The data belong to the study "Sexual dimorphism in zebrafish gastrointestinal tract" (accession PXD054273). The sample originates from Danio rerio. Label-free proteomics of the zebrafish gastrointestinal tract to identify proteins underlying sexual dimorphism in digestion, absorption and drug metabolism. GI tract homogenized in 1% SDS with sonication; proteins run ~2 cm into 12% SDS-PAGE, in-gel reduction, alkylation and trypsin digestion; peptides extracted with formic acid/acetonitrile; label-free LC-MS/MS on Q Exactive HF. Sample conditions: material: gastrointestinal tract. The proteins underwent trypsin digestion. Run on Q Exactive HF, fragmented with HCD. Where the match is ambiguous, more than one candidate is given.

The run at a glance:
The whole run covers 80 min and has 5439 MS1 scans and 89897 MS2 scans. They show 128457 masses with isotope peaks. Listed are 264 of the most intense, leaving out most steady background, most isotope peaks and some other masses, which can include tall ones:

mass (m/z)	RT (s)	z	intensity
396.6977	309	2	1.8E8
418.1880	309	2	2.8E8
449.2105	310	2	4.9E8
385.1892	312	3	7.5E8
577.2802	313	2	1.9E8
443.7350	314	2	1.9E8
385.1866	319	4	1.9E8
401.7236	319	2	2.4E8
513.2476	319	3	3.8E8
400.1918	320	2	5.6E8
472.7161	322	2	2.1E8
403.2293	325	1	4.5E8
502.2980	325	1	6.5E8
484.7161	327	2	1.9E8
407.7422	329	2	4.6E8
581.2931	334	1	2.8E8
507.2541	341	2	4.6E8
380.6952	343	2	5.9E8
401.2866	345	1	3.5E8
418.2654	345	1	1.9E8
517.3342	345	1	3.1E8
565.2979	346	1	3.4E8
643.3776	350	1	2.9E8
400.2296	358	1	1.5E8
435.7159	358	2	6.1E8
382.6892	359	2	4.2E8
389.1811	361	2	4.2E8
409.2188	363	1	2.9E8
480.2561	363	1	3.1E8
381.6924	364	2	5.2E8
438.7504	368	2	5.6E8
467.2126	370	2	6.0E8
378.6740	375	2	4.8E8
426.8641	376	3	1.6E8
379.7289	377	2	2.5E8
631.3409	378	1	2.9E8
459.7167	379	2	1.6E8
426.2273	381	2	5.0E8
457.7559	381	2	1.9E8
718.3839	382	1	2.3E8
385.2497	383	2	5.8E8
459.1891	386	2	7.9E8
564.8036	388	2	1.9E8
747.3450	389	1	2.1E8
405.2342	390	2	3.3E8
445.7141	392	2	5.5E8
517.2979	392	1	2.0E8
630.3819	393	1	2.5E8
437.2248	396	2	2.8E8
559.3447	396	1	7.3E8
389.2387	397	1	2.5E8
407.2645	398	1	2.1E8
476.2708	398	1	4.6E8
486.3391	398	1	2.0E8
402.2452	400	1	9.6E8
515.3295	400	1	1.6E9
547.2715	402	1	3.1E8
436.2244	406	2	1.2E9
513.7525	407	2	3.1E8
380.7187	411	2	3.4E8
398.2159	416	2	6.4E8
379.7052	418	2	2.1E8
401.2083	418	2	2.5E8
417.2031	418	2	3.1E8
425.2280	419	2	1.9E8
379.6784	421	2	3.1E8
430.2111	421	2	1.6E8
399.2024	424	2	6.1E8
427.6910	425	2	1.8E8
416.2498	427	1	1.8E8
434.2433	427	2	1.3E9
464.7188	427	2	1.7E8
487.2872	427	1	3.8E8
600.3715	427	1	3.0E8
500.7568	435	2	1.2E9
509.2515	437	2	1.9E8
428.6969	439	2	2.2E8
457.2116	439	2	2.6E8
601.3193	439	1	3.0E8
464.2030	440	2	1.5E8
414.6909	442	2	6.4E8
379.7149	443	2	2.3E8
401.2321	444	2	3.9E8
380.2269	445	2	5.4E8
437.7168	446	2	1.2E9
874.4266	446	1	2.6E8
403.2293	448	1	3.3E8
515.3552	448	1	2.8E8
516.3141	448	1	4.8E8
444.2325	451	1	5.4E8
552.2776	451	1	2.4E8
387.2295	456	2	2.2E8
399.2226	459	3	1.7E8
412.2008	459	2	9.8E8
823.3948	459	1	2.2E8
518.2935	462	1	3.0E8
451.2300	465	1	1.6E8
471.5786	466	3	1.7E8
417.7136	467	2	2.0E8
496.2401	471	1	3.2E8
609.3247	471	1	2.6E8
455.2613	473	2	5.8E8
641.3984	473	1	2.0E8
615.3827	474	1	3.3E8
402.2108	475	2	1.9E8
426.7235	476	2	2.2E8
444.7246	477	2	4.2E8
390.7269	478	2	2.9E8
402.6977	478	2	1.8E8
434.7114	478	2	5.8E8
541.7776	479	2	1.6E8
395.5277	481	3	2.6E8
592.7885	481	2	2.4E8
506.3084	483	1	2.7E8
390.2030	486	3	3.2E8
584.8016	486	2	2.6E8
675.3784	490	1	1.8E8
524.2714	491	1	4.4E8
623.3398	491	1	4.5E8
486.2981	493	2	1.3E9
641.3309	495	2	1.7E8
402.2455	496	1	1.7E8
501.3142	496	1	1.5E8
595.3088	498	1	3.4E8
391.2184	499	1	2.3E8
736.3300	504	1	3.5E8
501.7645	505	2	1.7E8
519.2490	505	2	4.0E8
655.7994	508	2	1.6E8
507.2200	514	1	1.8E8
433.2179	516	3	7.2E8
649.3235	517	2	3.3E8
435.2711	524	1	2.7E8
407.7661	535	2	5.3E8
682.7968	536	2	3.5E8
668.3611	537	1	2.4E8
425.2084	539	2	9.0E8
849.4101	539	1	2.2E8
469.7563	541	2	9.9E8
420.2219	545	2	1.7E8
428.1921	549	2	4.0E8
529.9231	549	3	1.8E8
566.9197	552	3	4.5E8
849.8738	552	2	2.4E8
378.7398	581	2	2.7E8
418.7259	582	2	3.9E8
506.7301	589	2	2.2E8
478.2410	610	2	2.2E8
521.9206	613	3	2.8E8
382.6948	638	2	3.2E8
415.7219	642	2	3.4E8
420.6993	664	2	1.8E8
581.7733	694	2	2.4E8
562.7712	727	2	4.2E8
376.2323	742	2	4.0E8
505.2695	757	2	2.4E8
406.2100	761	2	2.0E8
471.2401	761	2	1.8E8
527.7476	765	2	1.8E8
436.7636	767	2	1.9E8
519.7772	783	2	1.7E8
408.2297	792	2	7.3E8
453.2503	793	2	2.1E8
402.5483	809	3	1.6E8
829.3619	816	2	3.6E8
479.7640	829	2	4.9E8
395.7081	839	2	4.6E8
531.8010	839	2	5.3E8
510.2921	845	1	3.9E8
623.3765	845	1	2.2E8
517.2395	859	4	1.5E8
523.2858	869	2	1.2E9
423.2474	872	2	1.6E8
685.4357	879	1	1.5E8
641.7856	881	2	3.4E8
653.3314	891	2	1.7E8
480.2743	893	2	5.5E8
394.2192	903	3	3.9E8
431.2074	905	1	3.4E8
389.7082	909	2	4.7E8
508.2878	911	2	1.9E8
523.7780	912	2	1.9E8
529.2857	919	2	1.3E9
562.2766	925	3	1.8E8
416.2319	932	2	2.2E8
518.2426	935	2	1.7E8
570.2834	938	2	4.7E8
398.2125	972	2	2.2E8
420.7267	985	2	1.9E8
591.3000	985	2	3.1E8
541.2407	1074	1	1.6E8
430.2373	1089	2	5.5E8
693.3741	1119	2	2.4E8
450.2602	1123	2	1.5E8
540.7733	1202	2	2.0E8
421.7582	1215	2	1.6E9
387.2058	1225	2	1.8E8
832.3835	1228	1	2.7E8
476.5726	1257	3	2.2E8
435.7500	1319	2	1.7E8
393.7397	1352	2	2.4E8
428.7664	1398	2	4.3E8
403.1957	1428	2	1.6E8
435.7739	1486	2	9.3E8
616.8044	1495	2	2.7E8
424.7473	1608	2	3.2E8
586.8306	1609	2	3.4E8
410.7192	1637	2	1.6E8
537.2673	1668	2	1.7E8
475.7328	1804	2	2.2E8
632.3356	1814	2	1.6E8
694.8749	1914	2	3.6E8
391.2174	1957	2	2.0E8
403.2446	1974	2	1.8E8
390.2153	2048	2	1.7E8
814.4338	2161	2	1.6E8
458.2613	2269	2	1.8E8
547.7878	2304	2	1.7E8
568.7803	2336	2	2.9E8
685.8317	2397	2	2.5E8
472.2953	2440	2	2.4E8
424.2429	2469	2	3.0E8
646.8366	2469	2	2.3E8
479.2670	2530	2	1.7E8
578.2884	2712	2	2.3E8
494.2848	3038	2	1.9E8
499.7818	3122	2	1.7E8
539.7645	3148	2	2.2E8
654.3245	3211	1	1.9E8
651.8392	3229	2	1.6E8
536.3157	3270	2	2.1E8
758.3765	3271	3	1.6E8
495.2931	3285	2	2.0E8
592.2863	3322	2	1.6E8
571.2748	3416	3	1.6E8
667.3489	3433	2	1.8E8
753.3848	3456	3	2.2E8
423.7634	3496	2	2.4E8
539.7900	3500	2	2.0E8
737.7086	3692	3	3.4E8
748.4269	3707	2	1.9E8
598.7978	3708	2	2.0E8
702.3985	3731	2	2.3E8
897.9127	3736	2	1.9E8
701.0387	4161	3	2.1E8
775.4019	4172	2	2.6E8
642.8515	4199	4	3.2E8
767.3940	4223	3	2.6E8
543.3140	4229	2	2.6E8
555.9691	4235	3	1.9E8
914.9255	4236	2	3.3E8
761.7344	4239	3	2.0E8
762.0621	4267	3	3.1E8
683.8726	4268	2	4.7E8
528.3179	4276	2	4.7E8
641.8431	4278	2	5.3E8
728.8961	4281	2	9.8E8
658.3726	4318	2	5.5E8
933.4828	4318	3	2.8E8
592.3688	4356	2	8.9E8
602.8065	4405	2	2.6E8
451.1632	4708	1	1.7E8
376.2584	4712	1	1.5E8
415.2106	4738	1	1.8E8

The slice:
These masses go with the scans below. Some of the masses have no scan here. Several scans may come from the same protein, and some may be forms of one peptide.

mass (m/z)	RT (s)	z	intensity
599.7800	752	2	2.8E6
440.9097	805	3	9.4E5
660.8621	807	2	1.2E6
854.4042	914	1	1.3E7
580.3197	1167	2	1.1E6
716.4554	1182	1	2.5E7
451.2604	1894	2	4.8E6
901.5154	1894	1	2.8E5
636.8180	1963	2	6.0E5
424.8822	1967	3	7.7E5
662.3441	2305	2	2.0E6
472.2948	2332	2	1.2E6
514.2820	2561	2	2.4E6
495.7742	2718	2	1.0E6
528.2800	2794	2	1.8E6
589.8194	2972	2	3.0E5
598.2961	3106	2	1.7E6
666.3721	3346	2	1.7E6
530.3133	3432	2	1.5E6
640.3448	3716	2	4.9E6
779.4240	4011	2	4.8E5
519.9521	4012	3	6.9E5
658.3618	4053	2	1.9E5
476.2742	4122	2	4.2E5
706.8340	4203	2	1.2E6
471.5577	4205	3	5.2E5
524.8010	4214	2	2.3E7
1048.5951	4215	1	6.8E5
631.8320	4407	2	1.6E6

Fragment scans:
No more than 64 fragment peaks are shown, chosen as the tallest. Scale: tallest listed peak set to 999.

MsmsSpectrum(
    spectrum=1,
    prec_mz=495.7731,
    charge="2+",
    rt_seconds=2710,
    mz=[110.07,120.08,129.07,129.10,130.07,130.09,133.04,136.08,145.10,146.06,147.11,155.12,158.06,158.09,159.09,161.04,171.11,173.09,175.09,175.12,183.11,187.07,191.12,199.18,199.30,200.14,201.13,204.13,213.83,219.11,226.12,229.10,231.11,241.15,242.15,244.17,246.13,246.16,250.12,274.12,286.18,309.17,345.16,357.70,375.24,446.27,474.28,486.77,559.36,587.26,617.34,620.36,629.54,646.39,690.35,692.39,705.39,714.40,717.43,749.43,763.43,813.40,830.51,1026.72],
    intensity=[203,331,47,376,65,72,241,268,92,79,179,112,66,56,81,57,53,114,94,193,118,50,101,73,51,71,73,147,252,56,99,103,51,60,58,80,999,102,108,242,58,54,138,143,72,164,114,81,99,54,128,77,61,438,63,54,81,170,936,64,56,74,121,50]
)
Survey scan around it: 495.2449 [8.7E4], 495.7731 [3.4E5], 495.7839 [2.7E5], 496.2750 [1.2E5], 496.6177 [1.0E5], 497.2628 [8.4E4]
Sequence: C[Carbamidomethyl]LASLASLR
Confidence: almost certain, 99%
Other candidates: none
From: Interleukin enhancer-binding factor 3a (ilf3a, F1QZW7)
Ion assignments:
| m/z | ion |
|---|---|
| 133.04 | a1+ |
| 158.09 | y1-NH3+ |
| 175.12 | y1+ |
| 183.11 | int(SL-H2O) |
| 201.13 | int(SL) |
| 246.13 | a2+ |
| 274.12 | b2+ |
| 345.16 | b3+ |
| 375.24 | y3+ |
| 446.27 | y4+ |
| 486.77 | p-H2O++ |
| 559.36 | y5+ |
| 646.39 | y6+ |
| 717.43 | y7+ |
| 830.51 | y8+ |

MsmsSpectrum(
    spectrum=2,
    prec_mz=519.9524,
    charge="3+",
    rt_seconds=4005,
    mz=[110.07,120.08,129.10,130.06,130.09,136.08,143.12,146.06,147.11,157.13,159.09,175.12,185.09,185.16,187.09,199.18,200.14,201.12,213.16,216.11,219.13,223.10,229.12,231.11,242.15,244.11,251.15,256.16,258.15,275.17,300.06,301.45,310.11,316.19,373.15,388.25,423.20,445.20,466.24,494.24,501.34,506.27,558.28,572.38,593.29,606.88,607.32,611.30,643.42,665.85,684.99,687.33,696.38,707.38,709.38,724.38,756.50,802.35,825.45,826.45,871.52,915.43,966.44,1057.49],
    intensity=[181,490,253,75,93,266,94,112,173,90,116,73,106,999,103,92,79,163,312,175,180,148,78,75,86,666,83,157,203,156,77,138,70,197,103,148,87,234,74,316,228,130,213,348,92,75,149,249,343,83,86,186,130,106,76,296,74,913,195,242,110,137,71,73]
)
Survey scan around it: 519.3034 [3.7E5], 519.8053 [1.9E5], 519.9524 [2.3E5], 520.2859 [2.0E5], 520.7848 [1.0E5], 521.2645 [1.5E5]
Sequence: RQC[Carbamidomethyl]LEDLAALIQK
Confidence: almost certain, 99%
Other candidates: none
From: Unconventional myosin-Ib (myo1b, A0A8M1RIU5)
Ion assignments:
| m/z | ion |
|---|---|
| 129.10 | y1-H2O+ |
| 130.09 | y1-NH3+ |
| 147.11 | y1+ |
| 223.10 | b3++ |
| 256.16 | int(LAA) |
| 258.15 | y2-NH3+ |
| 275.17 | y2+ |
| 388.25 | y3+ |
| 445.20 | b3+ |
| 501.34 | y4+ |
| 558.28 | b4+ |
| 572.38 | y5+ |
| 643.42 | y6+ |
| 687.33 | b5+ |
| 756.50 | y7+ |
| 802.35 | b6+ |
| 871.52 | y8+ |
| 915.43 | b7+ |
| 1057.49 | b9+ |

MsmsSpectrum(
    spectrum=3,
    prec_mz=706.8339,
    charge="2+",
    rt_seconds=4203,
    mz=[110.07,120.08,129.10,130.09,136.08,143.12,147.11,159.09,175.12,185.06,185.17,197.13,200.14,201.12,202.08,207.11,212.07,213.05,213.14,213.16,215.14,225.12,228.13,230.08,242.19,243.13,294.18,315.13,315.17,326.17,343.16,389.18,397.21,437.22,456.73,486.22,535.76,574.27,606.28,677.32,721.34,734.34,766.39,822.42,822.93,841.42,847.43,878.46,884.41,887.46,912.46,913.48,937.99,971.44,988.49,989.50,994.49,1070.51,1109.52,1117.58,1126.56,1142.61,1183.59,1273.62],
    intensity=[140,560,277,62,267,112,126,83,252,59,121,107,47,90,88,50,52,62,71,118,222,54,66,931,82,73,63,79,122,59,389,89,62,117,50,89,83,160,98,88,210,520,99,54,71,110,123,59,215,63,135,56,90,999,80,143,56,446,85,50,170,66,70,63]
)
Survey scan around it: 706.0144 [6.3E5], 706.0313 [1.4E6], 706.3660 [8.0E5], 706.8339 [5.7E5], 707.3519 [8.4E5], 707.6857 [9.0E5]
Sequence: DNLVSYFHFDR
Confidence: almost certain, 99%
Other candidates: none
From: Sulfotransferase (sult1st6, Q6DHH8)
Ion assignments:
| m/z | ion |
|---|---|
| 110.07 | immonium H |
| 120.08 | immonium F |
| 136.08 | immonium Y |
| 175.12 | y1+ |
| 185.17 | int(LV-CO) |
| 200.14 | int(NL-CO) |
| 202.08 | a2+ |
| 212.07 | b2-H2O+ |
| 213.05 | b2-NH3+ |
| 213.16 | int(LV) |
| 228.13 | int(NL) |
| 230.08 | b2+ |
| 315.17 | a3+ |
| 343.16 | b3+ |
| 437.22 | y3+ |
| 486.22 | y7++ |
| 535.76 | y8++ |
| 574.27 | y4+ |
| 721.34 | y5+ |
| 884.41 | y6+ |
| 971.44 | y7+ |
| 1070.51 | y8+ |
| 1183.59 | y9+ |

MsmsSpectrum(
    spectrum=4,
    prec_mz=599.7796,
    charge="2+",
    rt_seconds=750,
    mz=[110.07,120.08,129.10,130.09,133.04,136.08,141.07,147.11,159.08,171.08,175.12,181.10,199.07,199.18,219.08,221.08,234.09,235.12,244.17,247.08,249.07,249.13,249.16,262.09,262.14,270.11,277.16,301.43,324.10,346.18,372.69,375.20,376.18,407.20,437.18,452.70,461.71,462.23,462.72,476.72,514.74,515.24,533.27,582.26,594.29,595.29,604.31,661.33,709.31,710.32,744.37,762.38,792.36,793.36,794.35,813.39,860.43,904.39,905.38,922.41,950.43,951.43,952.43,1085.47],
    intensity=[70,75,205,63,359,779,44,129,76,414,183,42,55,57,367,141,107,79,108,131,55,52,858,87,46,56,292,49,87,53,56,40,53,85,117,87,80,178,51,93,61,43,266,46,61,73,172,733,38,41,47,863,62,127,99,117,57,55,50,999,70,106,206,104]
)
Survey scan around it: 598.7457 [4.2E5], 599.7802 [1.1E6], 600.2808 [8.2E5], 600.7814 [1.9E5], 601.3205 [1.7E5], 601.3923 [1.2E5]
Sequence: LYC[Carbamidomethyl]TGAASAER
Confidence: almost certain, 99%
Other candidates: none
From: Unconventional myosin-Ib (myo1b, A0A8M1RIU5)
Ion assignments:
| m/z | ion |
|---|---|
| 133.04 | immonium C(cam) |
| 136.08 | immonium Y |
| 141.07 | int(TG-H2O) |
| 159.08 | int(TG) |
| 175.12 | y1+ |
| 234.09 | int(C[Carbamidomethyl]T-CO) |
| 249.16 | a2+ |
| 262.09 | int(C[Carbamidomethyl]T) |
| 277.16 | b2+ |
| 324.10 | int(YC[Carbamidomethyl]) |
| 372.69 | y8-H2O++ |
| 375.20 | y3+ |
| 437.18 | b3+ |
| 452.70 | y9-H2O++ |
| 461.71 | y9++ |
| 462.23 | y4+ |
| 533.27 | y5+ |
| 604.31 | y6+ |
| 661.33 | y7+ |
| 744.37 | y8-H2O+ |
| 762.38 | y8+ |
| 904.39 | y9-H2O+ |
| 905.38 | y9-NH3+ |
| 922.41 | y9+ |
| 1085.47 | y10+ |

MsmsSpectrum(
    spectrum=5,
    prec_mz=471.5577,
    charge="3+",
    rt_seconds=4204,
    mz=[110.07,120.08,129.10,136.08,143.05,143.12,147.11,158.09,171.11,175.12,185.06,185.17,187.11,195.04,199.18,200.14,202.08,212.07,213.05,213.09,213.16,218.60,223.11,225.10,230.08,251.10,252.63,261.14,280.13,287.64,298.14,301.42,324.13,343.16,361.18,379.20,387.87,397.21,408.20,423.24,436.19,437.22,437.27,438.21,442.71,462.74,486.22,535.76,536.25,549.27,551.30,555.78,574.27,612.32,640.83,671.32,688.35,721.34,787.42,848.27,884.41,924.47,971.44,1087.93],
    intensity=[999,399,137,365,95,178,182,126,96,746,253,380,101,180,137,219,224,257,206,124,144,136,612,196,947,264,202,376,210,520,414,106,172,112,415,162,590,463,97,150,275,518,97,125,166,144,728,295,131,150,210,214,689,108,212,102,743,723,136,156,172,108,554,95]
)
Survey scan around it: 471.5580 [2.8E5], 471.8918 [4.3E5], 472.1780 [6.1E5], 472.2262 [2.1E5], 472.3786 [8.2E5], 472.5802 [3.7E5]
Same neutral mass as scan 3, at another charge and at about the same time. Shared peaks include scan 3's y1+, y3+, y4+, y5+, y6+, y7+, y7++ and y8++.
Sequence: DNLVSYFHFDR
Confidence: almost certain, 99%
Other candidates: none
From: Sulfotransferase (sult1st6, Q6DHH8)
Ion assignments:
| m/z | ion |
|---|---|
| 110.07 | immonium H |
| 120.08 | immonium F |
| 136.08 | immonium Y |
| 158.09 | y1-NH3+ |
| 175.12 | y1+ |
| 185.17 | int(LV-CO) |
| 187.11 | int(VS) |
| 202.08 | a2+ |
| 212.07 | b2-H2O+ |
| 213.05 | b2-NH3+ |
| 213.16 | int(LV) |
| 223.11 | int(SY-CO) |
| 230.08 | b2+ |
| 251.10 | int(SY) |
| 287.64 | y4++ |
| 343.16 | b3+ |
| 361.18 | y5++ |
| 437.22 | y3+ |
| 442.71 | y6++ |
| 486.22 | y7++ |
| 535.76 | y8++ |
| 574.27 | y4+ |
| 721.34 | y5+ |
| 884.41 | y6+ |
| 971.44 | y7+ |

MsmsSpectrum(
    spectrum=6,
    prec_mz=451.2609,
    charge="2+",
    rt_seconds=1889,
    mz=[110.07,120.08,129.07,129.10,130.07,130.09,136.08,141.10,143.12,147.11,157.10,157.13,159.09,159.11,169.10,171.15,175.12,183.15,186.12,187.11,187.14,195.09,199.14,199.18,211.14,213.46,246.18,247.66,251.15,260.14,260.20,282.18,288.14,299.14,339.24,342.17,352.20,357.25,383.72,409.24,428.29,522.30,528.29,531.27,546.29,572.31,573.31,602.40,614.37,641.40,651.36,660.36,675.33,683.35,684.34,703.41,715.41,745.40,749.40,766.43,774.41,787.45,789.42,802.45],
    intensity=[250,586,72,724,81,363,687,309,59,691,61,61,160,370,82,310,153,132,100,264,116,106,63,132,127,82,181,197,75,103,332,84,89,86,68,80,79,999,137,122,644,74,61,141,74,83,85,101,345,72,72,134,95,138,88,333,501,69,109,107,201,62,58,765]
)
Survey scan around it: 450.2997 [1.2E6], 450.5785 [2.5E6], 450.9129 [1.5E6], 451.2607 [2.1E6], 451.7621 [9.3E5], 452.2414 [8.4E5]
Sequence: VSTWAPLK
Confidence: almost certain, 99%
Other candidates: none
From: Interleukin enhancer-binding factor 3a (ilf3a, F1QZW7)
Ion assignments:
| m/z | ion |
|---|---|
| 129.10 | y1-H2O+ |
| 130.09 | y1-NH3+ |
| 147.11 | y1+ |
| 159.09 | immonium W |
| 159.11 | a2+ |
| 169.10 | b2-H2O+ |
| 183.15 | int(PL-CO) |
| 187.11 | b2+ |
| 211.14 | int(PL) |
| 260.14 | int(TW-CO) |
| 260.20 | y2+ |
| 282.18 | int(APL) |
| 288.14 | int(TW) |
| 339.24 | y3-H2O+ |
| 357.25 | y3+ |
| 428.29 | y4+ |
| 614.37 | y5+ |
| 802.45 | y7+ |

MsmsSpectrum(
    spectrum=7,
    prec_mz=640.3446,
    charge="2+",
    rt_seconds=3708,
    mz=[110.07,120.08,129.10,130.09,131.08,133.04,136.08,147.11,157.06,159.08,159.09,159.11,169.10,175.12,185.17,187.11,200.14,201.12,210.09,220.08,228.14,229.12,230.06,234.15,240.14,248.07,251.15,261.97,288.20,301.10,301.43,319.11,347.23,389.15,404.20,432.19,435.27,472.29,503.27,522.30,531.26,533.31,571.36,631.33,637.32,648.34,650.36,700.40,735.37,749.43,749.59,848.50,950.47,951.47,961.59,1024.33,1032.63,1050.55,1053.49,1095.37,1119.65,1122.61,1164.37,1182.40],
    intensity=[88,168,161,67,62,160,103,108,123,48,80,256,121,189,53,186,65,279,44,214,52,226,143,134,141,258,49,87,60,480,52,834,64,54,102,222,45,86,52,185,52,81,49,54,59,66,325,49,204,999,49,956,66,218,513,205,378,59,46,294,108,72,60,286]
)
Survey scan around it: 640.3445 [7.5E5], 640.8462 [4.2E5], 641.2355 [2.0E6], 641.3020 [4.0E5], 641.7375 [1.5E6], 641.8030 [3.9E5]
Sequence: C[Carbamidomethyl]SALVVQSFIR
Confidence: almost certain, 99%
Other candidates: none
From: Unconventional myosin-Ib (myo1b, A0A8M1RIU5)
Ion assignments:
| m/z | ion |
|---|---|
| 120.08 | immonium F |
| 131.08 | int(SA-CO) |
| 133.04 | a1+ |
| 159.08 | int(SA) |
| 175.12 | y1+ |
| 200.14 | int(VQ-CO) |
| 220.08 | a2+ |
| 228.14 | int(VQ) |
| 230.06 | b2-H2O+ |
| 248.07 | b2+ |
| 288.20 | y2+ |
| 301.10 | b3-H2O+ |
| 319.11 | b3+ |
| 404.20 | a4+ |
| 432.19 | b4+ |
| 435.27 | y3+ |
| 472.29 | y8-H2O++ |
| 503.27 | a5+ |
| 522.30 | y4+ |
| 531.26 | b5+ |
| 650.36 | y5+ |
| 749.43 | y6+ |
| 848.50 | y7+ |
| 961.59 | y8+ |
| 1032.63 | y9+ |
| 1119.65 | y10+ |

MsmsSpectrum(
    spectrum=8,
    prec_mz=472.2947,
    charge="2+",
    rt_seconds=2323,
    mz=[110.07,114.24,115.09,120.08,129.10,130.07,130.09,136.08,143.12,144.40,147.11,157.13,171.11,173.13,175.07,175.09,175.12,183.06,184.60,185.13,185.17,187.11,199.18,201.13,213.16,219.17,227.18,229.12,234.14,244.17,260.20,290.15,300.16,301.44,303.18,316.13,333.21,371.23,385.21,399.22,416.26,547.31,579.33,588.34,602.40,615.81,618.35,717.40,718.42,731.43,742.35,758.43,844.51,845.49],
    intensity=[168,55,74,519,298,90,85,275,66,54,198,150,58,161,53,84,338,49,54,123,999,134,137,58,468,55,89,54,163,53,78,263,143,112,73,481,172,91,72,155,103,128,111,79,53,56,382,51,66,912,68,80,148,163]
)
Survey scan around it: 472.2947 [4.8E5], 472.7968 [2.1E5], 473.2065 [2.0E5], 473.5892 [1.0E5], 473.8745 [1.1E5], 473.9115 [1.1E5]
Sequence: VLLADVVSK
Confidence: almost certain, 99%
Other candidates: none
From: Unconventional myosin-Ib (myo1b, A0A8M1RIU5)
Ion assignments:
| m/z | ion |
|---|---|
| 129.10 | y1-H2O+ |
| 130.09 | y1-NH3+ |
| 147.11 | y1+ |
| 185.17 | a2+ |
| 213.16 | b2+ |
| 234.14 | y2+ |
| 300.16 | int(LAD) |
| 333.21 | y3+ |
| 385.21 | int(ADVV) |
| 399.22 | int(LADV) |
| 547.31 | y5+ |
| 618.35 | y6+ |
| 731.43 | y7+ |
| 844.51 | y8+ |

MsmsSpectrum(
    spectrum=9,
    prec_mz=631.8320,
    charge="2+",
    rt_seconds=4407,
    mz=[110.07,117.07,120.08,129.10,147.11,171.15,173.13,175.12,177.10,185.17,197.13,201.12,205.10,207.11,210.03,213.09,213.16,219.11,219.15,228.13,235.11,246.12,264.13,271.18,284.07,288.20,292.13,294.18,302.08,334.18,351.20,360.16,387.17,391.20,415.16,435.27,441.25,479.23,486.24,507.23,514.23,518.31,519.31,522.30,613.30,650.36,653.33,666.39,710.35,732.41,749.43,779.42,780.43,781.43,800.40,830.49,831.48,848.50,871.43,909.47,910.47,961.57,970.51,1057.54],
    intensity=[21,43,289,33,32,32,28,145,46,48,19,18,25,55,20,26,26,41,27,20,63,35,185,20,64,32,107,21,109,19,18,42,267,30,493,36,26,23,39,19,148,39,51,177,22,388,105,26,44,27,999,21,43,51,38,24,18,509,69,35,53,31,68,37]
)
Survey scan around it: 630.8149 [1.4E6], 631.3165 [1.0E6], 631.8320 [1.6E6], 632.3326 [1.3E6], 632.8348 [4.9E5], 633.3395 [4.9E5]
Compared with scan 7, the neutral mass is about 17.03 Da lighter. Recurring here: that scan's y1+, y2+, y3+, y4+, y5+, y6+ and y7+. Moved by the same mass: that scan's b3+ to 302.08, b4+ to 415.16, b5+ to 514.23.
Sequence: C[Pyro-carbamidomethyl]SALVVQSFIR
Confidence: more likely than not, 70%
Other candidates: other (less likely, 30%)
From: Unconventional myosin-Ib (myo1b, A0A8M1RIU5), if the peptide is right
Ion assignments:
| m/z | ion |
|---|---|
| 120.08 | immonium F |
| 175.12 | y1+ |
| 185.17 | int(LV-CO) |
| 207.11 | int(SF-CO) |
| 213.16 | int(LV) |
| 228.13 | int(VQ) |
| 235.11 | int(SF) |
| 271.18 | y2-NH3+ |
| 284.07 | b3-H2O+ |
| 288.20 | y2+ |
| 302.08 | b3+ |
| 387.17 | a4+ |
| 415.16 | b4+ |
| 435.27 | y3+ |
| 486.24 | a5+ |
| 514.23 | b5+ |
| 522.30 | y4+ |
| 613.30 | b6+ |
| 650.36 | y5+ |
| 732.41 | y6-NH3+ |
| 749.43 | y6+ |
| 830.49 | y7-H2O+ |
| 831.48 | y7-NH3+ |
| 848.50 | y7+ |

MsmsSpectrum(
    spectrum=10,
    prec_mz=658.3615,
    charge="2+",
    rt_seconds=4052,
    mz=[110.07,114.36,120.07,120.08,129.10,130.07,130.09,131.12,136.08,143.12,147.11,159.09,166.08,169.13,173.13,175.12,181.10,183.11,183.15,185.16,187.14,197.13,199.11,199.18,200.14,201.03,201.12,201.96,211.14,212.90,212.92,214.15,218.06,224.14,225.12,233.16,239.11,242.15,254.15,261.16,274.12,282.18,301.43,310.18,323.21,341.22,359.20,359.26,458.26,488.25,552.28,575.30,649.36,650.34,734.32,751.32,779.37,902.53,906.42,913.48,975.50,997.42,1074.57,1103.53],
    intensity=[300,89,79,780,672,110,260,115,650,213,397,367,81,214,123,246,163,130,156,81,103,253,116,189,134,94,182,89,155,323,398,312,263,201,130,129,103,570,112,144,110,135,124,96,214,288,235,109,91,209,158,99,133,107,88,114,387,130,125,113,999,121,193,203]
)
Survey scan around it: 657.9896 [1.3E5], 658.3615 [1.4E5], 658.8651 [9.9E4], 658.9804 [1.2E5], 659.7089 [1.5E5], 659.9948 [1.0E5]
Sequence: QLVPVGFWQNK
Confidence: almost certain, 99%
Other candidates: none
From: Sulfotransferase (sult1st6, Q6DHH8)
Ion assignments:
| m/z | ion |
|---|---|
| 120.08 | immonium F |
| 129.10 | y1-H2O+ |
| 130.09 | y1-NH3+ |
| 147.11 | y1+ |
| 159.09 | immonium W |
| 169.13 | int(VP-CO) |
| 197.13 | int(VP) |
| 214.15 | a2+ |
| 224.14 | b2-H2O+ |
| 225.12 | b2-NH3+ |
| 242.15 | b2+ |
| 254.15 | int(PVG) |
| 261.16 | y2+ |
| 323.21 | b3-H2O+ |
| 341.22 | b3+ |
| 488.25 | y8++ |
| 575.30 | y4+ |
| 649.36 | p-H2O++ |
| 779.37 | y6+ |
| 975.50 | y8+ |
| 1074.57 | y9+ |

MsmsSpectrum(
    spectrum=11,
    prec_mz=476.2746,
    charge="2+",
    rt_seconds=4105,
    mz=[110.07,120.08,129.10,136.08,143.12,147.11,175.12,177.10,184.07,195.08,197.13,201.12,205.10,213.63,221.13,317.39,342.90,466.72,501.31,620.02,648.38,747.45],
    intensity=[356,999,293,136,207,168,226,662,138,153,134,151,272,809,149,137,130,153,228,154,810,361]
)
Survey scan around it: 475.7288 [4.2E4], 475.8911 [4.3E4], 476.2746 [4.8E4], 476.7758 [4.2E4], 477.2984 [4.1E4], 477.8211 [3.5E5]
Sequence: GFVFNLVR
Confidence: almost certain, 98%
Other candidates: none
From: Dedicator of cytokinesis protein 7 isoform X1 (dock6, A0AB32TJM6)
Ion assignments:
| m/z | ion |
|---|---|
| 120.08 | immonium F |
| 175.12 | y1+ |
| 177.10 | a2+ |
| 205.10 | b2+ |
| 501.31 | y4+ |
| 648.38 | y5+ |
| 747.45 | y6+ |

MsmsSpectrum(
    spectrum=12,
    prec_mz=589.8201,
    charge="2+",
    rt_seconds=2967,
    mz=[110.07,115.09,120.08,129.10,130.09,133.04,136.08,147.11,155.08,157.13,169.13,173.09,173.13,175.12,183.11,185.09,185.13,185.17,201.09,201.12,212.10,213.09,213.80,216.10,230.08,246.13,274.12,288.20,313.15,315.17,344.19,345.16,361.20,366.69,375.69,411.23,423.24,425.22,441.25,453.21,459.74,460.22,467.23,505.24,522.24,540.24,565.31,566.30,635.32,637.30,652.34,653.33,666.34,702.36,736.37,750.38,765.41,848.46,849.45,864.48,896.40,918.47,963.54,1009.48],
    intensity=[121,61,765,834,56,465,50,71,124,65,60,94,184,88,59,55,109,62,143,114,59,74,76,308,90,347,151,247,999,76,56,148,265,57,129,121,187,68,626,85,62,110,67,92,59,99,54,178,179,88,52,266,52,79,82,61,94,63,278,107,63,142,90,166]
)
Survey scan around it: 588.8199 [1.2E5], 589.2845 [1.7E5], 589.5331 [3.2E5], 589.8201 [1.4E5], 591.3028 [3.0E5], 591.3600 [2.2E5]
Sequence: SQVVVAAWYR
Confidence: highly likely, 90%
Other candidates: none
From: Unconventional myosin-Ib (myo1b, A0A8M1RIU5)
Ion assignments:
| m/z | ion |
|---|---|
| 136.08 | immonium Y |
| 175.12 | y1+ |
| 216.10 | b2+ |
| 315.17 | b3+ |
| 666.34 | y5+ |
| 765.41 | y6+ |
| 864.48 | y7+ |
| 963.54 | y8+ |

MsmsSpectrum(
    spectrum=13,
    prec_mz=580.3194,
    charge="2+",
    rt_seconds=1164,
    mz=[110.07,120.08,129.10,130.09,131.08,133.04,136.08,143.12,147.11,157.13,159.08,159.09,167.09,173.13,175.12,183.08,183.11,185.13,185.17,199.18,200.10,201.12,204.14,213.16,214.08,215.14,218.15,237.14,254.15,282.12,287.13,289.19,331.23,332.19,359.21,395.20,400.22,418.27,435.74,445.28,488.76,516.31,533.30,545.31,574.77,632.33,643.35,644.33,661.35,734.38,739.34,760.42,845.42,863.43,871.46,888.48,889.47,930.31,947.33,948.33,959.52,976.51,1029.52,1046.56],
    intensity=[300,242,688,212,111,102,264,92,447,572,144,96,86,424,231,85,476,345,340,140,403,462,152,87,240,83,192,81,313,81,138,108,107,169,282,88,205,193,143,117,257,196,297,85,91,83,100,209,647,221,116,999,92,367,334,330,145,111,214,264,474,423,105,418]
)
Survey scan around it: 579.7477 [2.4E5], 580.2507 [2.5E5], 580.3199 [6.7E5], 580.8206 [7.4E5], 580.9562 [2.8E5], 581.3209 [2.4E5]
Sequence: LSAQVQDSLAK
Confidence: almost certain, 99%
Other candidates: none
From: Antigen peptide transporter 1 (tap1, A0AC58HLI0)
Ion assignments:
| m/z | ion |
|---|---|
| 129.10 | y1-H2O+ |
| 130.09 | y1-NH3+ |
| 131.08 | int(SA-CO) |
| 147.11 | y1+ |
| 157.13 | int(LA-CO) |
| 159.08 | int(SA) |
| 173.13 | a2+ |
| 183.11 | b2-H2O+ |
| 185.13 | int(LA) |
| 200.10 | int(AQ) |
| 201.12 | b2+ |
| 218.15 | y2+ |
| 254.15 | b3-H2O+ |
| 287.13 | int(SAQ) |
| 331.23 | y3+ |
| 400.22 | b4+ |
| 418.27 | y4+ |
| 435.74 | y8-H2O++ |
| 533.30 | y5+ |
| 643.35 | y6-H2O+ |
| 644.33 | y6-NH3+ |
| 661.35 | y6+ |
| 760.42 | y7+ |
| 871.46 | y8-NH3+ |
| 888.48 | y8+ |
| 959.52 | y9+ |
| 1046.56 | y10+ |

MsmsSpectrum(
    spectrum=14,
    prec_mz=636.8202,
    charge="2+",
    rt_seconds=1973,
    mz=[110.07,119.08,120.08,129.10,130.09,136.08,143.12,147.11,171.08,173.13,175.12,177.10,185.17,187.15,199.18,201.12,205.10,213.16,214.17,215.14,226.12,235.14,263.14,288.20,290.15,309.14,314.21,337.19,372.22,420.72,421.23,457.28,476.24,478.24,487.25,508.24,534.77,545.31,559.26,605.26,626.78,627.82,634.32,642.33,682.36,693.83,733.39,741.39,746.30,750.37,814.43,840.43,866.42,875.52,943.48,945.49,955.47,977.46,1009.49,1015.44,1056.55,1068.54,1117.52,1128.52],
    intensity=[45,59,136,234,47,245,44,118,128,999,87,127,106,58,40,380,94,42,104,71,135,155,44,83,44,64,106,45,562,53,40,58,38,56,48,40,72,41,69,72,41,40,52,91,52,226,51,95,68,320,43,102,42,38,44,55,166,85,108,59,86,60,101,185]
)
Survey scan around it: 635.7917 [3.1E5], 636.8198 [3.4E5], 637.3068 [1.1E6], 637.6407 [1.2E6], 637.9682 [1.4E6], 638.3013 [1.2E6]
Sequence: GFLDGTHQELR
Confidence: almost certain, 99%
Other candidates: none
From: Unconventional myosin-Ib (myo1b, A0A8M1RIU5)
Ion assignments:
| m/z | ion |
|---|---|
| 110.07 | immonium H |
| 120.08 | immonium F |
| 175.12 | y1+ |
| 177.10 | a2+ |
| 205.10 | b2+ |
| 288.20 | y2+ |
| 420.72 | y7++ |
| 478.24 | y8++ |
| 534.77 | y9++ |
| 545.31 | y4+ |
| 627.82 | p-H2O++ |
| 682.36 | y5+ |
| 840.43 | y7+ |
| 955.47 | y8+ |
| 1068.54 | y9+ |

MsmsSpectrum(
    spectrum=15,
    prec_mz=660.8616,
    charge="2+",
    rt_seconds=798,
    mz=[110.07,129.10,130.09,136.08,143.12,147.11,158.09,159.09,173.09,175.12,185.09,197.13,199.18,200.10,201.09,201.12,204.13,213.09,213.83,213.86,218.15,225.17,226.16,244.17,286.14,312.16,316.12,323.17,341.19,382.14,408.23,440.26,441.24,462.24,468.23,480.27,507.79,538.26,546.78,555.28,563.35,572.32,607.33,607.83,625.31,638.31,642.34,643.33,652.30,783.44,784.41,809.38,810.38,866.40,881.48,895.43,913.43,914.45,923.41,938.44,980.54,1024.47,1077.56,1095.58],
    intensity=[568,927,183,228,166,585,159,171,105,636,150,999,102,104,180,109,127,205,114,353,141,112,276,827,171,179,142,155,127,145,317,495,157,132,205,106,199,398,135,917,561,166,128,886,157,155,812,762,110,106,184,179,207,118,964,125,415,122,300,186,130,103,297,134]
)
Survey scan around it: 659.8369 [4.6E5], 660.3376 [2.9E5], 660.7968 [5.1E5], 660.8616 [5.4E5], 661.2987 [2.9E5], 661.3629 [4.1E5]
Sequence: KPDVPPDGSLAPK
Confidence: almost certain, 98%
Other candidates: none
From: Antigen peptide transporter 1 (tap1, A0AC58HLI0)
Ion assignments:
| m/z | ion |
|---|---|
| 129.10 | y1-H2O+ |
| 130.09 | y1-NH3+ |
| 147.11 | y1+ |
| 226.16 | b2+ |
| 244.17 | y2+ |
| 312.16 | int(PDV) |
| 323.17 | b3-H2O+ |
| 341.19 | b3+ |
| 440.26 | b4+ |
| 441.24 | y9++ |
| 784.41 | y8+ |
| 881.48 | y9+ |
| 980.54 | y10+ |
| 1077.56 | b11+ |
| 1095.58 | y11+ |

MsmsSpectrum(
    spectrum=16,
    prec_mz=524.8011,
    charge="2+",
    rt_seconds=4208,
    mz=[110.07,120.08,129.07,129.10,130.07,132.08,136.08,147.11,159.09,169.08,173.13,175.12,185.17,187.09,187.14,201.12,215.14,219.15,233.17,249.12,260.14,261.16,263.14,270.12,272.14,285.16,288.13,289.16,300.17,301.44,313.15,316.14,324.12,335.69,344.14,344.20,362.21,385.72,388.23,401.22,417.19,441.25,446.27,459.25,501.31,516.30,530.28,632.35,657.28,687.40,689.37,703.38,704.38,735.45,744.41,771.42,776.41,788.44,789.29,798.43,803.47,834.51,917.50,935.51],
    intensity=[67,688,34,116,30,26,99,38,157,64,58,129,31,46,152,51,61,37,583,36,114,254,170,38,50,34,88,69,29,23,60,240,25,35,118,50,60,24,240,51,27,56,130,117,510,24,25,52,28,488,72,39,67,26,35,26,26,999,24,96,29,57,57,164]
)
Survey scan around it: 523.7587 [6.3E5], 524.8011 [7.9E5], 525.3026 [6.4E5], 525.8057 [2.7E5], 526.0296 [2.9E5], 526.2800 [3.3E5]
Sequence: LFTWLVNR
Confidence: almost certain, 99%
Other candidates: none
From: Unconventional myosin-Ib (myo1b, A0A8M1RIU5)
Ion assignments:
| m/z | ion |
|---|---|
| 120.08 | immonium F |
| 159.09 | immonium W |
| 175.12 | y1+ |
| 233.17 | a2+ |
| 249.12 | int(FT) |
| 260.14 | int(TW-CO) |
| 261.16 | b2+ |
| 270.12 | int(TW-H2O) |
| 272.14 | y2-NH3+ |
| 288.13 | int(TW) |
| 289.16 | y2+ |
| 300.17 | int(WL) |
| 335.69 | y5-NH3++ |
| 344.20 | y5++ |
| 362.21 | b3+ |
| 385.72 | y6-H2O++ |
| 388.23 | y3+ |
| 401.22 | int(TWL) |
| 459.25 | y7-H2O++ |
| 501.31 | y4+ |
| 530.28 | b4-H2O+ |
| 687.40 | y5+ |
| 788.44 | y6+ |
| 917.50 | y7-H2O+ |
| 935.51 | y7+ |

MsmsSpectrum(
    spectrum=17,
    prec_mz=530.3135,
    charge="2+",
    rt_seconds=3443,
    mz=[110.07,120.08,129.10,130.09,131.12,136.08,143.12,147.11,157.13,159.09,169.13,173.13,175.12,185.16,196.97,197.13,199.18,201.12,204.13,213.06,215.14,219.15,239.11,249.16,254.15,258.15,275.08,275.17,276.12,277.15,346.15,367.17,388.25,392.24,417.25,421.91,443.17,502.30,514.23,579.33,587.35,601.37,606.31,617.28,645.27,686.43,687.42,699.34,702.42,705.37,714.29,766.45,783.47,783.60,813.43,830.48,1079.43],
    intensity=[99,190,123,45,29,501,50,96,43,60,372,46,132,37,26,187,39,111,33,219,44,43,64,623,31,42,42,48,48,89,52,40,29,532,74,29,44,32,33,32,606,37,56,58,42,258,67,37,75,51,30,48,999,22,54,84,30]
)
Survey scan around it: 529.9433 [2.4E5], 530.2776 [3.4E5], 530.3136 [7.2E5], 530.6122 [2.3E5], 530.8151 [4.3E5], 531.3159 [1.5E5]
Sequence: YIPVGLLER
Confidence: highly likely, 85%
Other candidates: other (less likely, 15%)
From: tRNA-dihydrouridine(47) synthase [NAD(P)(+)] (dus3l, A0A8M1PD87)
Ion assignments:
| m/z | ion |
|---|---|
| 136.08 | immonium Y |
| 169.13 | int(PV-CO) |
| 175.12 | y1+ |
| 197.13 | int(PV) |
| 249.16 | a2+ |
| 254.15 | int(PVG) |
| 277.15 | b2+ |
| 392.24 | y7++ |
| 417.25 | y3+ |
| 587.35 | y5+ |
| 686.43 | y6+ |
| 766.45 | y7-NH3+ |
| 783.47 | y7+ |

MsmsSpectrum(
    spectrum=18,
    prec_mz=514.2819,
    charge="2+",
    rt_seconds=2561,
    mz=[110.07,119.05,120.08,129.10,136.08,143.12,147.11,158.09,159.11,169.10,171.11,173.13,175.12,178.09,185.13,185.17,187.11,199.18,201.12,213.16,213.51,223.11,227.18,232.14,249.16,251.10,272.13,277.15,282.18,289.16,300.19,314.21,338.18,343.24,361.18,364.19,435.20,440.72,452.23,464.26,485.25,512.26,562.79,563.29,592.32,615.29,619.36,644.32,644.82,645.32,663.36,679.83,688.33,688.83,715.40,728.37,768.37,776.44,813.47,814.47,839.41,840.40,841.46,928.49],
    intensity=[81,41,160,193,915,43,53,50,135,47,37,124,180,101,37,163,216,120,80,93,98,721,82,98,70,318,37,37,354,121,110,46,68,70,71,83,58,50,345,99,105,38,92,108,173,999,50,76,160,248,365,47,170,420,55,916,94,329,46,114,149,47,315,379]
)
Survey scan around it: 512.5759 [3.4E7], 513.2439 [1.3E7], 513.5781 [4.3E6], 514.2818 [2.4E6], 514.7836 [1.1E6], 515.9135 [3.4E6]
Sequence: VSILYYGGR
Confidence: almost certain, 99%
Other candidates: none
From: Antigen peptide transporter 1 (tap1, A0AC58HLI0)
Ion assignments:
| m/z | ion |
|---|---|
| 136.08 | immonium Y |
| 158.09 | y1-NH3+ |
| 159.11 | a2+ |
| 169.10 | b2-H2O+ |
| 173.13 | int(SI-CO) |
| 175.12 | y1+ |
| 187.11 | b2+ |
| 199.18 | int(IL-CO) |
| 201.12 | int(SI) |
| 227.18 | int(IL) |
| 232.14 | y2+ |
| 249.16 | int(LY-CO) |
| 272.13 | y3-NH3+ |
| 277.15 | int(LY) |
| 282.18 | b3-H2O+ |
| 289.16 | y3+ |
| 300.19 | b3+ |
| 314.21 | int(SIL) |
| 435.20 | y4-NH3+ |
| 452.23 | y4+ |
| 615.29 | y5+ |
| 728.37 | y6+ |
| 841.46 | y7+ |
| 928.49 | y8+ |

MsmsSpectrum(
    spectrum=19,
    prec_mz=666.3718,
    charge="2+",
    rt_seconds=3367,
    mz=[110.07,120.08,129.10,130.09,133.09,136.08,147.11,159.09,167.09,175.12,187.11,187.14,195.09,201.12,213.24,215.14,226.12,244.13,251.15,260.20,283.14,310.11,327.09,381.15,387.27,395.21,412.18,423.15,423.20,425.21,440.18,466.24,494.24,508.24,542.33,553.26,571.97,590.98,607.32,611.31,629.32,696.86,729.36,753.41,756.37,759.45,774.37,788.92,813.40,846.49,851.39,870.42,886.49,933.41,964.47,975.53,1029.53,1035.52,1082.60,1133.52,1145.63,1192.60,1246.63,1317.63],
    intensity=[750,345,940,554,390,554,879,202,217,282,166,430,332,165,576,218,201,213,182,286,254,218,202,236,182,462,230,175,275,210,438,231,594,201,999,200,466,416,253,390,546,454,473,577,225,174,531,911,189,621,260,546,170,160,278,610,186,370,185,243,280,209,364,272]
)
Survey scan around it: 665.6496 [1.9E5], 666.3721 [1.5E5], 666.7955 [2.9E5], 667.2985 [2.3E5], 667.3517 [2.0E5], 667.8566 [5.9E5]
Sequence: VSGLESC[Carbamidomethyl]VIVIR
Confidence: highly likely, 90%
Other candidates: none
From: Interleukin enhancer-binding factor 3a (ilf3a, F1QZW7)
Ion assignments:
| m/z | ion |
|---|---|
| 175.12 | y1+ |
| 187.11 | b2+ |
| 226.12 | b3-H2O+ |
| 244.13 | b3+ |
| 387.27 | y3+ |
| 759.45 | y6+ |
| 846.49 | y7+ |
| 975.53 | y8+ |
| 1145.63 | y10+ |

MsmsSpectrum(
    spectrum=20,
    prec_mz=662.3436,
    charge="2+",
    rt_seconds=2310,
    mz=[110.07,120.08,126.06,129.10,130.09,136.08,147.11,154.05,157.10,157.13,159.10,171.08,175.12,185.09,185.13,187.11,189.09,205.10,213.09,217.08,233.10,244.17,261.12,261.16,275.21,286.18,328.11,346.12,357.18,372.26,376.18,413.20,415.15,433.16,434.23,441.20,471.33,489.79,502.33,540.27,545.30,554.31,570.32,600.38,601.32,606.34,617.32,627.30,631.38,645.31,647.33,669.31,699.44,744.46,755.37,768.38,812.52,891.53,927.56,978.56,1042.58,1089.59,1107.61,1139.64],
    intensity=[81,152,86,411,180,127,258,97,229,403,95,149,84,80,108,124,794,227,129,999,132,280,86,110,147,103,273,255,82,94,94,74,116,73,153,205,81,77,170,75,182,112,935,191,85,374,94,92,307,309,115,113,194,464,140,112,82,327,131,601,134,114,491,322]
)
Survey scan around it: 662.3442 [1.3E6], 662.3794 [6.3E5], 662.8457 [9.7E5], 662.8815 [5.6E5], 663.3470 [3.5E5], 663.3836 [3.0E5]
Sequence: SEESFIENLKK
Confidence: almost certain, 99%
Other candidates: none
From: Unconventional myosin-Ib (myo1b, A0A8M1RIU5)
Ion assignments:
| m/z | ion |
|---|---|
| 120.08 | immonium F |
| 129.10 | y1-H2O+ |
| 130.09 | y1-NH3+ |
| 147.11 | y1+ |
| 189.09 | a2+ |
| 217.08 | b2+ |
| 275.21 | y2+ |
| 328.11 | b3-H2O+ |
| 346.12 | b3+ |
| 357.18 | int(IEN) |
| 415.15 | b4-H2O+ |
| 433.16 | b4+ |
| 489.79 | y8++ |
| 502.33 | y4+ |
| 545.30 | y9-H2O++ |
| 554.31 | y9++ |
| 631.38 | y5+ |
| 744.46 | y6+ |
| 891.53 | y7+ |
| 978.56 | y8+ |
| 1089.59 | y9-H2O+ |
| 1107.61 | y9+ |

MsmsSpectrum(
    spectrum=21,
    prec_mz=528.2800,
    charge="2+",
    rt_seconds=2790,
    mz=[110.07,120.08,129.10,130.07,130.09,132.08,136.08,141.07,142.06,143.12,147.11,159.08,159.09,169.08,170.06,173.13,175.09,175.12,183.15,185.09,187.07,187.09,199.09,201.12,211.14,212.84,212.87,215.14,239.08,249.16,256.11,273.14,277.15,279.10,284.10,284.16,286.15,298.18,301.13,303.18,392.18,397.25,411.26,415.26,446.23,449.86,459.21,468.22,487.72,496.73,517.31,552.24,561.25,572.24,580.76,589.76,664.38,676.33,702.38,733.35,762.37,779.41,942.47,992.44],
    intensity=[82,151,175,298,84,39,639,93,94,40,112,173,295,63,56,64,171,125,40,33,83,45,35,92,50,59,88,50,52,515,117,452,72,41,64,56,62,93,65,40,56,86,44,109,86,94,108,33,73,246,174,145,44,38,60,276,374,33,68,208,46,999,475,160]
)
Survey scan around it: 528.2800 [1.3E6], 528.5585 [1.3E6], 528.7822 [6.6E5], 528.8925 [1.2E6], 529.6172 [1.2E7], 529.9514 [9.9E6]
Sequence: IYDFTIQR
Confidence: almost certain, 99%
Other candidates: none
From: Unconventional myosin-Ib (myo1b, A0A8M1RIU5)
Ion assignments:
| m/z | ion |
|---|---|
| 120.08 | immonium F |
| 136.08 | immonium Y |
| 175.12 | y1+ |
| 215.14 | int(TI) |
| 249.16 | a2+ |
| 277.15 | b2+ |
| 279.10 | int(YD) |
| 286.15 | y2-NH3+ |
| 303.18 | y2+ |
| 392.18 | b3+ |
| 517.31 | y4+ |
| 664.38 | y5+ |
| 762.37 | y6-NH3+ |
| 779.41 | y6+ |
| 942.47 | y7+ |

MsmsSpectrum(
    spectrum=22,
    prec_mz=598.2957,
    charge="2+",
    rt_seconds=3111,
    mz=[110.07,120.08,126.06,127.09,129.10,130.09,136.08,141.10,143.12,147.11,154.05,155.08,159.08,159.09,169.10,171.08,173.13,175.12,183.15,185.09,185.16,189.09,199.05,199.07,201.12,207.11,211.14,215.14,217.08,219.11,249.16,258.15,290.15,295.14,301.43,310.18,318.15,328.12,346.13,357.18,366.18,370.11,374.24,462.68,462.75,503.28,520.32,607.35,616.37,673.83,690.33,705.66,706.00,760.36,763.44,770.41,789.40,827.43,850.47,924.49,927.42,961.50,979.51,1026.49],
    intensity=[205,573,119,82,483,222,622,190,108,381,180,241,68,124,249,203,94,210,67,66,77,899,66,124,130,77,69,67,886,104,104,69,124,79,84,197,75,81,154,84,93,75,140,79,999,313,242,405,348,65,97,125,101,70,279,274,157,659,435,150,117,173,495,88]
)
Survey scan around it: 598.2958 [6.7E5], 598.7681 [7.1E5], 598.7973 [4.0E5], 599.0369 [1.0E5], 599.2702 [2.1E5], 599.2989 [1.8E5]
Compared with scan 20, the neutral mass is about 128.10 Da lighter. Recurring here: scan 20's b2+, b3+ and y1+. Shifted by that mass: that scan's y4+ to 374.24 (y3+ here), y5+ to 503.28 (y4+ here), y6+ to 616.37 (y5+ here), y7+ to 763.44 (y6+ here), y8+ to 850.47 (y7+ here).
Sequence: SEESFIENLK
Confidence: almost certain, 99%
Other candidates: none
From: Unconventional myosin-Ib (myo1b, A0A8M1RIU5)
Ion assignments:
| m/z | ion |
|---|---|
| 120.08 | immonium F |
| 129.10 | y1-H2O+ |
| 130.09 | y1-NH3+ |
| 147.11 | y1+ |
| 189.09 | a2+ |
| 199.07 | b2-H2O+ |
| 217.08 | b2+ |
| 328.12 | b3-H2O+ |
| 346.13 | b3+ |
| 357.18 | int(IEN) |
| 374.24 | y3+ |
| 503.28 | y4+ |
| 616.37 | y5+ |
| 763.44 | y6+ |
| 850.47 | y7+ |
| 961.50 | y8-H2O+ |
| 979.51 | y8+ |

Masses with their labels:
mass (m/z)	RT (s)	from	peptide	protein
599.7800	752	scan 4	LYC[Carbamidomethyl]TGAASAER	myo1b
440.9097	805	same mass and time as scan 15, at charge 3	KPDVPPDGSLAPK	tap1
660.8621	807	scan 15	KPDVPPDGSLAPK	tap1
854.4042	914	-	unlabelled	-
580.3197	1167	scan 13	LSAQVQDSLAK	tap1
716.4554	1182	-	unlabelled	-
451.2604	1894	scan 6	VSTWAPLK	ilf3a
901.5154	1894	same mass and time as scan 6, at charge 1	VSTWAPLK	ilf3a
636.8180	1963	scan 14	GFLDGTHQELR	myo1b
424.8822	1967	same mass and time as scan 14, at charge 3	GFLDGTHQELR	myo1b
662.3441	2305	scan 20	SEESFIENLKK	myo1b
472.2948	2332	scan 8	VLLADVVSK	myo1b
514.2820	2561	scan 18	VSILYYGGR	tap1
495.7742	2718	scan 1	C[Carbamidomethyl]LASLASLR	ilf3a
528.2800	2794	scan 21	IYDFTIQR	myo1b
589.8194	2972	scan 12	SQVVVAAWYR	myo1b
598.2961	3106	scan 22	SEESFIENLK	myo1b
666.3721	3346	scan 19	VSGLESC[Carbamidomethyl]VIVIR	ilf3a
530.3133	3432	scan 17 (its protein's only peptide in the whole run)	YIPVGLLER	dus3l (rests on one peptide)
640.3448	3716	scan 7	C[Carbamidomethyl]SALVVQSFIR	myo1b
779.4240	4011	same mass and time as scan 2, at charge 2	RQC[Carbamidomethyl]LEDLAALIQK	myo1b
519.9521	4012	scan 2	RQC[Carbamidomethyl]LEDLAALIQK	myo1b
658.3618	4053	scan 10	QLVPVGFWQNK	sult1st6
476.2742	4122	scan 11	GFVFNLVR	dock6
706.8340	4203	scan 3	DNLVSYFHFDR	sult1st6
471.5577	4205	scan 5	DNLVSYFHFDR	sult1st6
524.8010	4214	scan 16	LFTWLVNR	myo1b
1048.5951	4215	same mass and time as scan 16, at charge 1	LFTWLVNR	myo1b
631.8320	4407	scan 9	C[Pyro-carbamidomethyl]SALVVQSFIR (uncertain)	myo1b, if the peptide is right

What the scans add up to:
- Scans 1, 6 and 19: 3 peptides of Interleukin enhancer-binding factor 3a (ilf3a, F1QZW7). These scans cover residues 279-287, 296-307 and 316-323 of its 820 residues.
- Scans 2, 4, 7, 8, 12, 14, 16, 20, 21 and 22: 10 peptides of Unconventional myosin-Ib (myo1b, A0A8M1RIU5). These scans cover residues 24-34, 357-364, 698-710, 727-736, 749-759, 895-902, 931-941, 1013-1021 and 1103-1113 of its 1165 residues. Scan 9 may belong here too.
- Scans 3, 5 and 10: 2 peptides of Sulfotransferase (sult1st6, Q6DHH8). These scans cover residues 125-135 and 147-157 of its 308 residues.
- Scans 13, 15 and 18: 3 peptides of Antigen peptide transporter 1 (tap1, A0AC58HLI0). These scans cover residues 327-337, 399-407 and 460-472 of its 731 residues.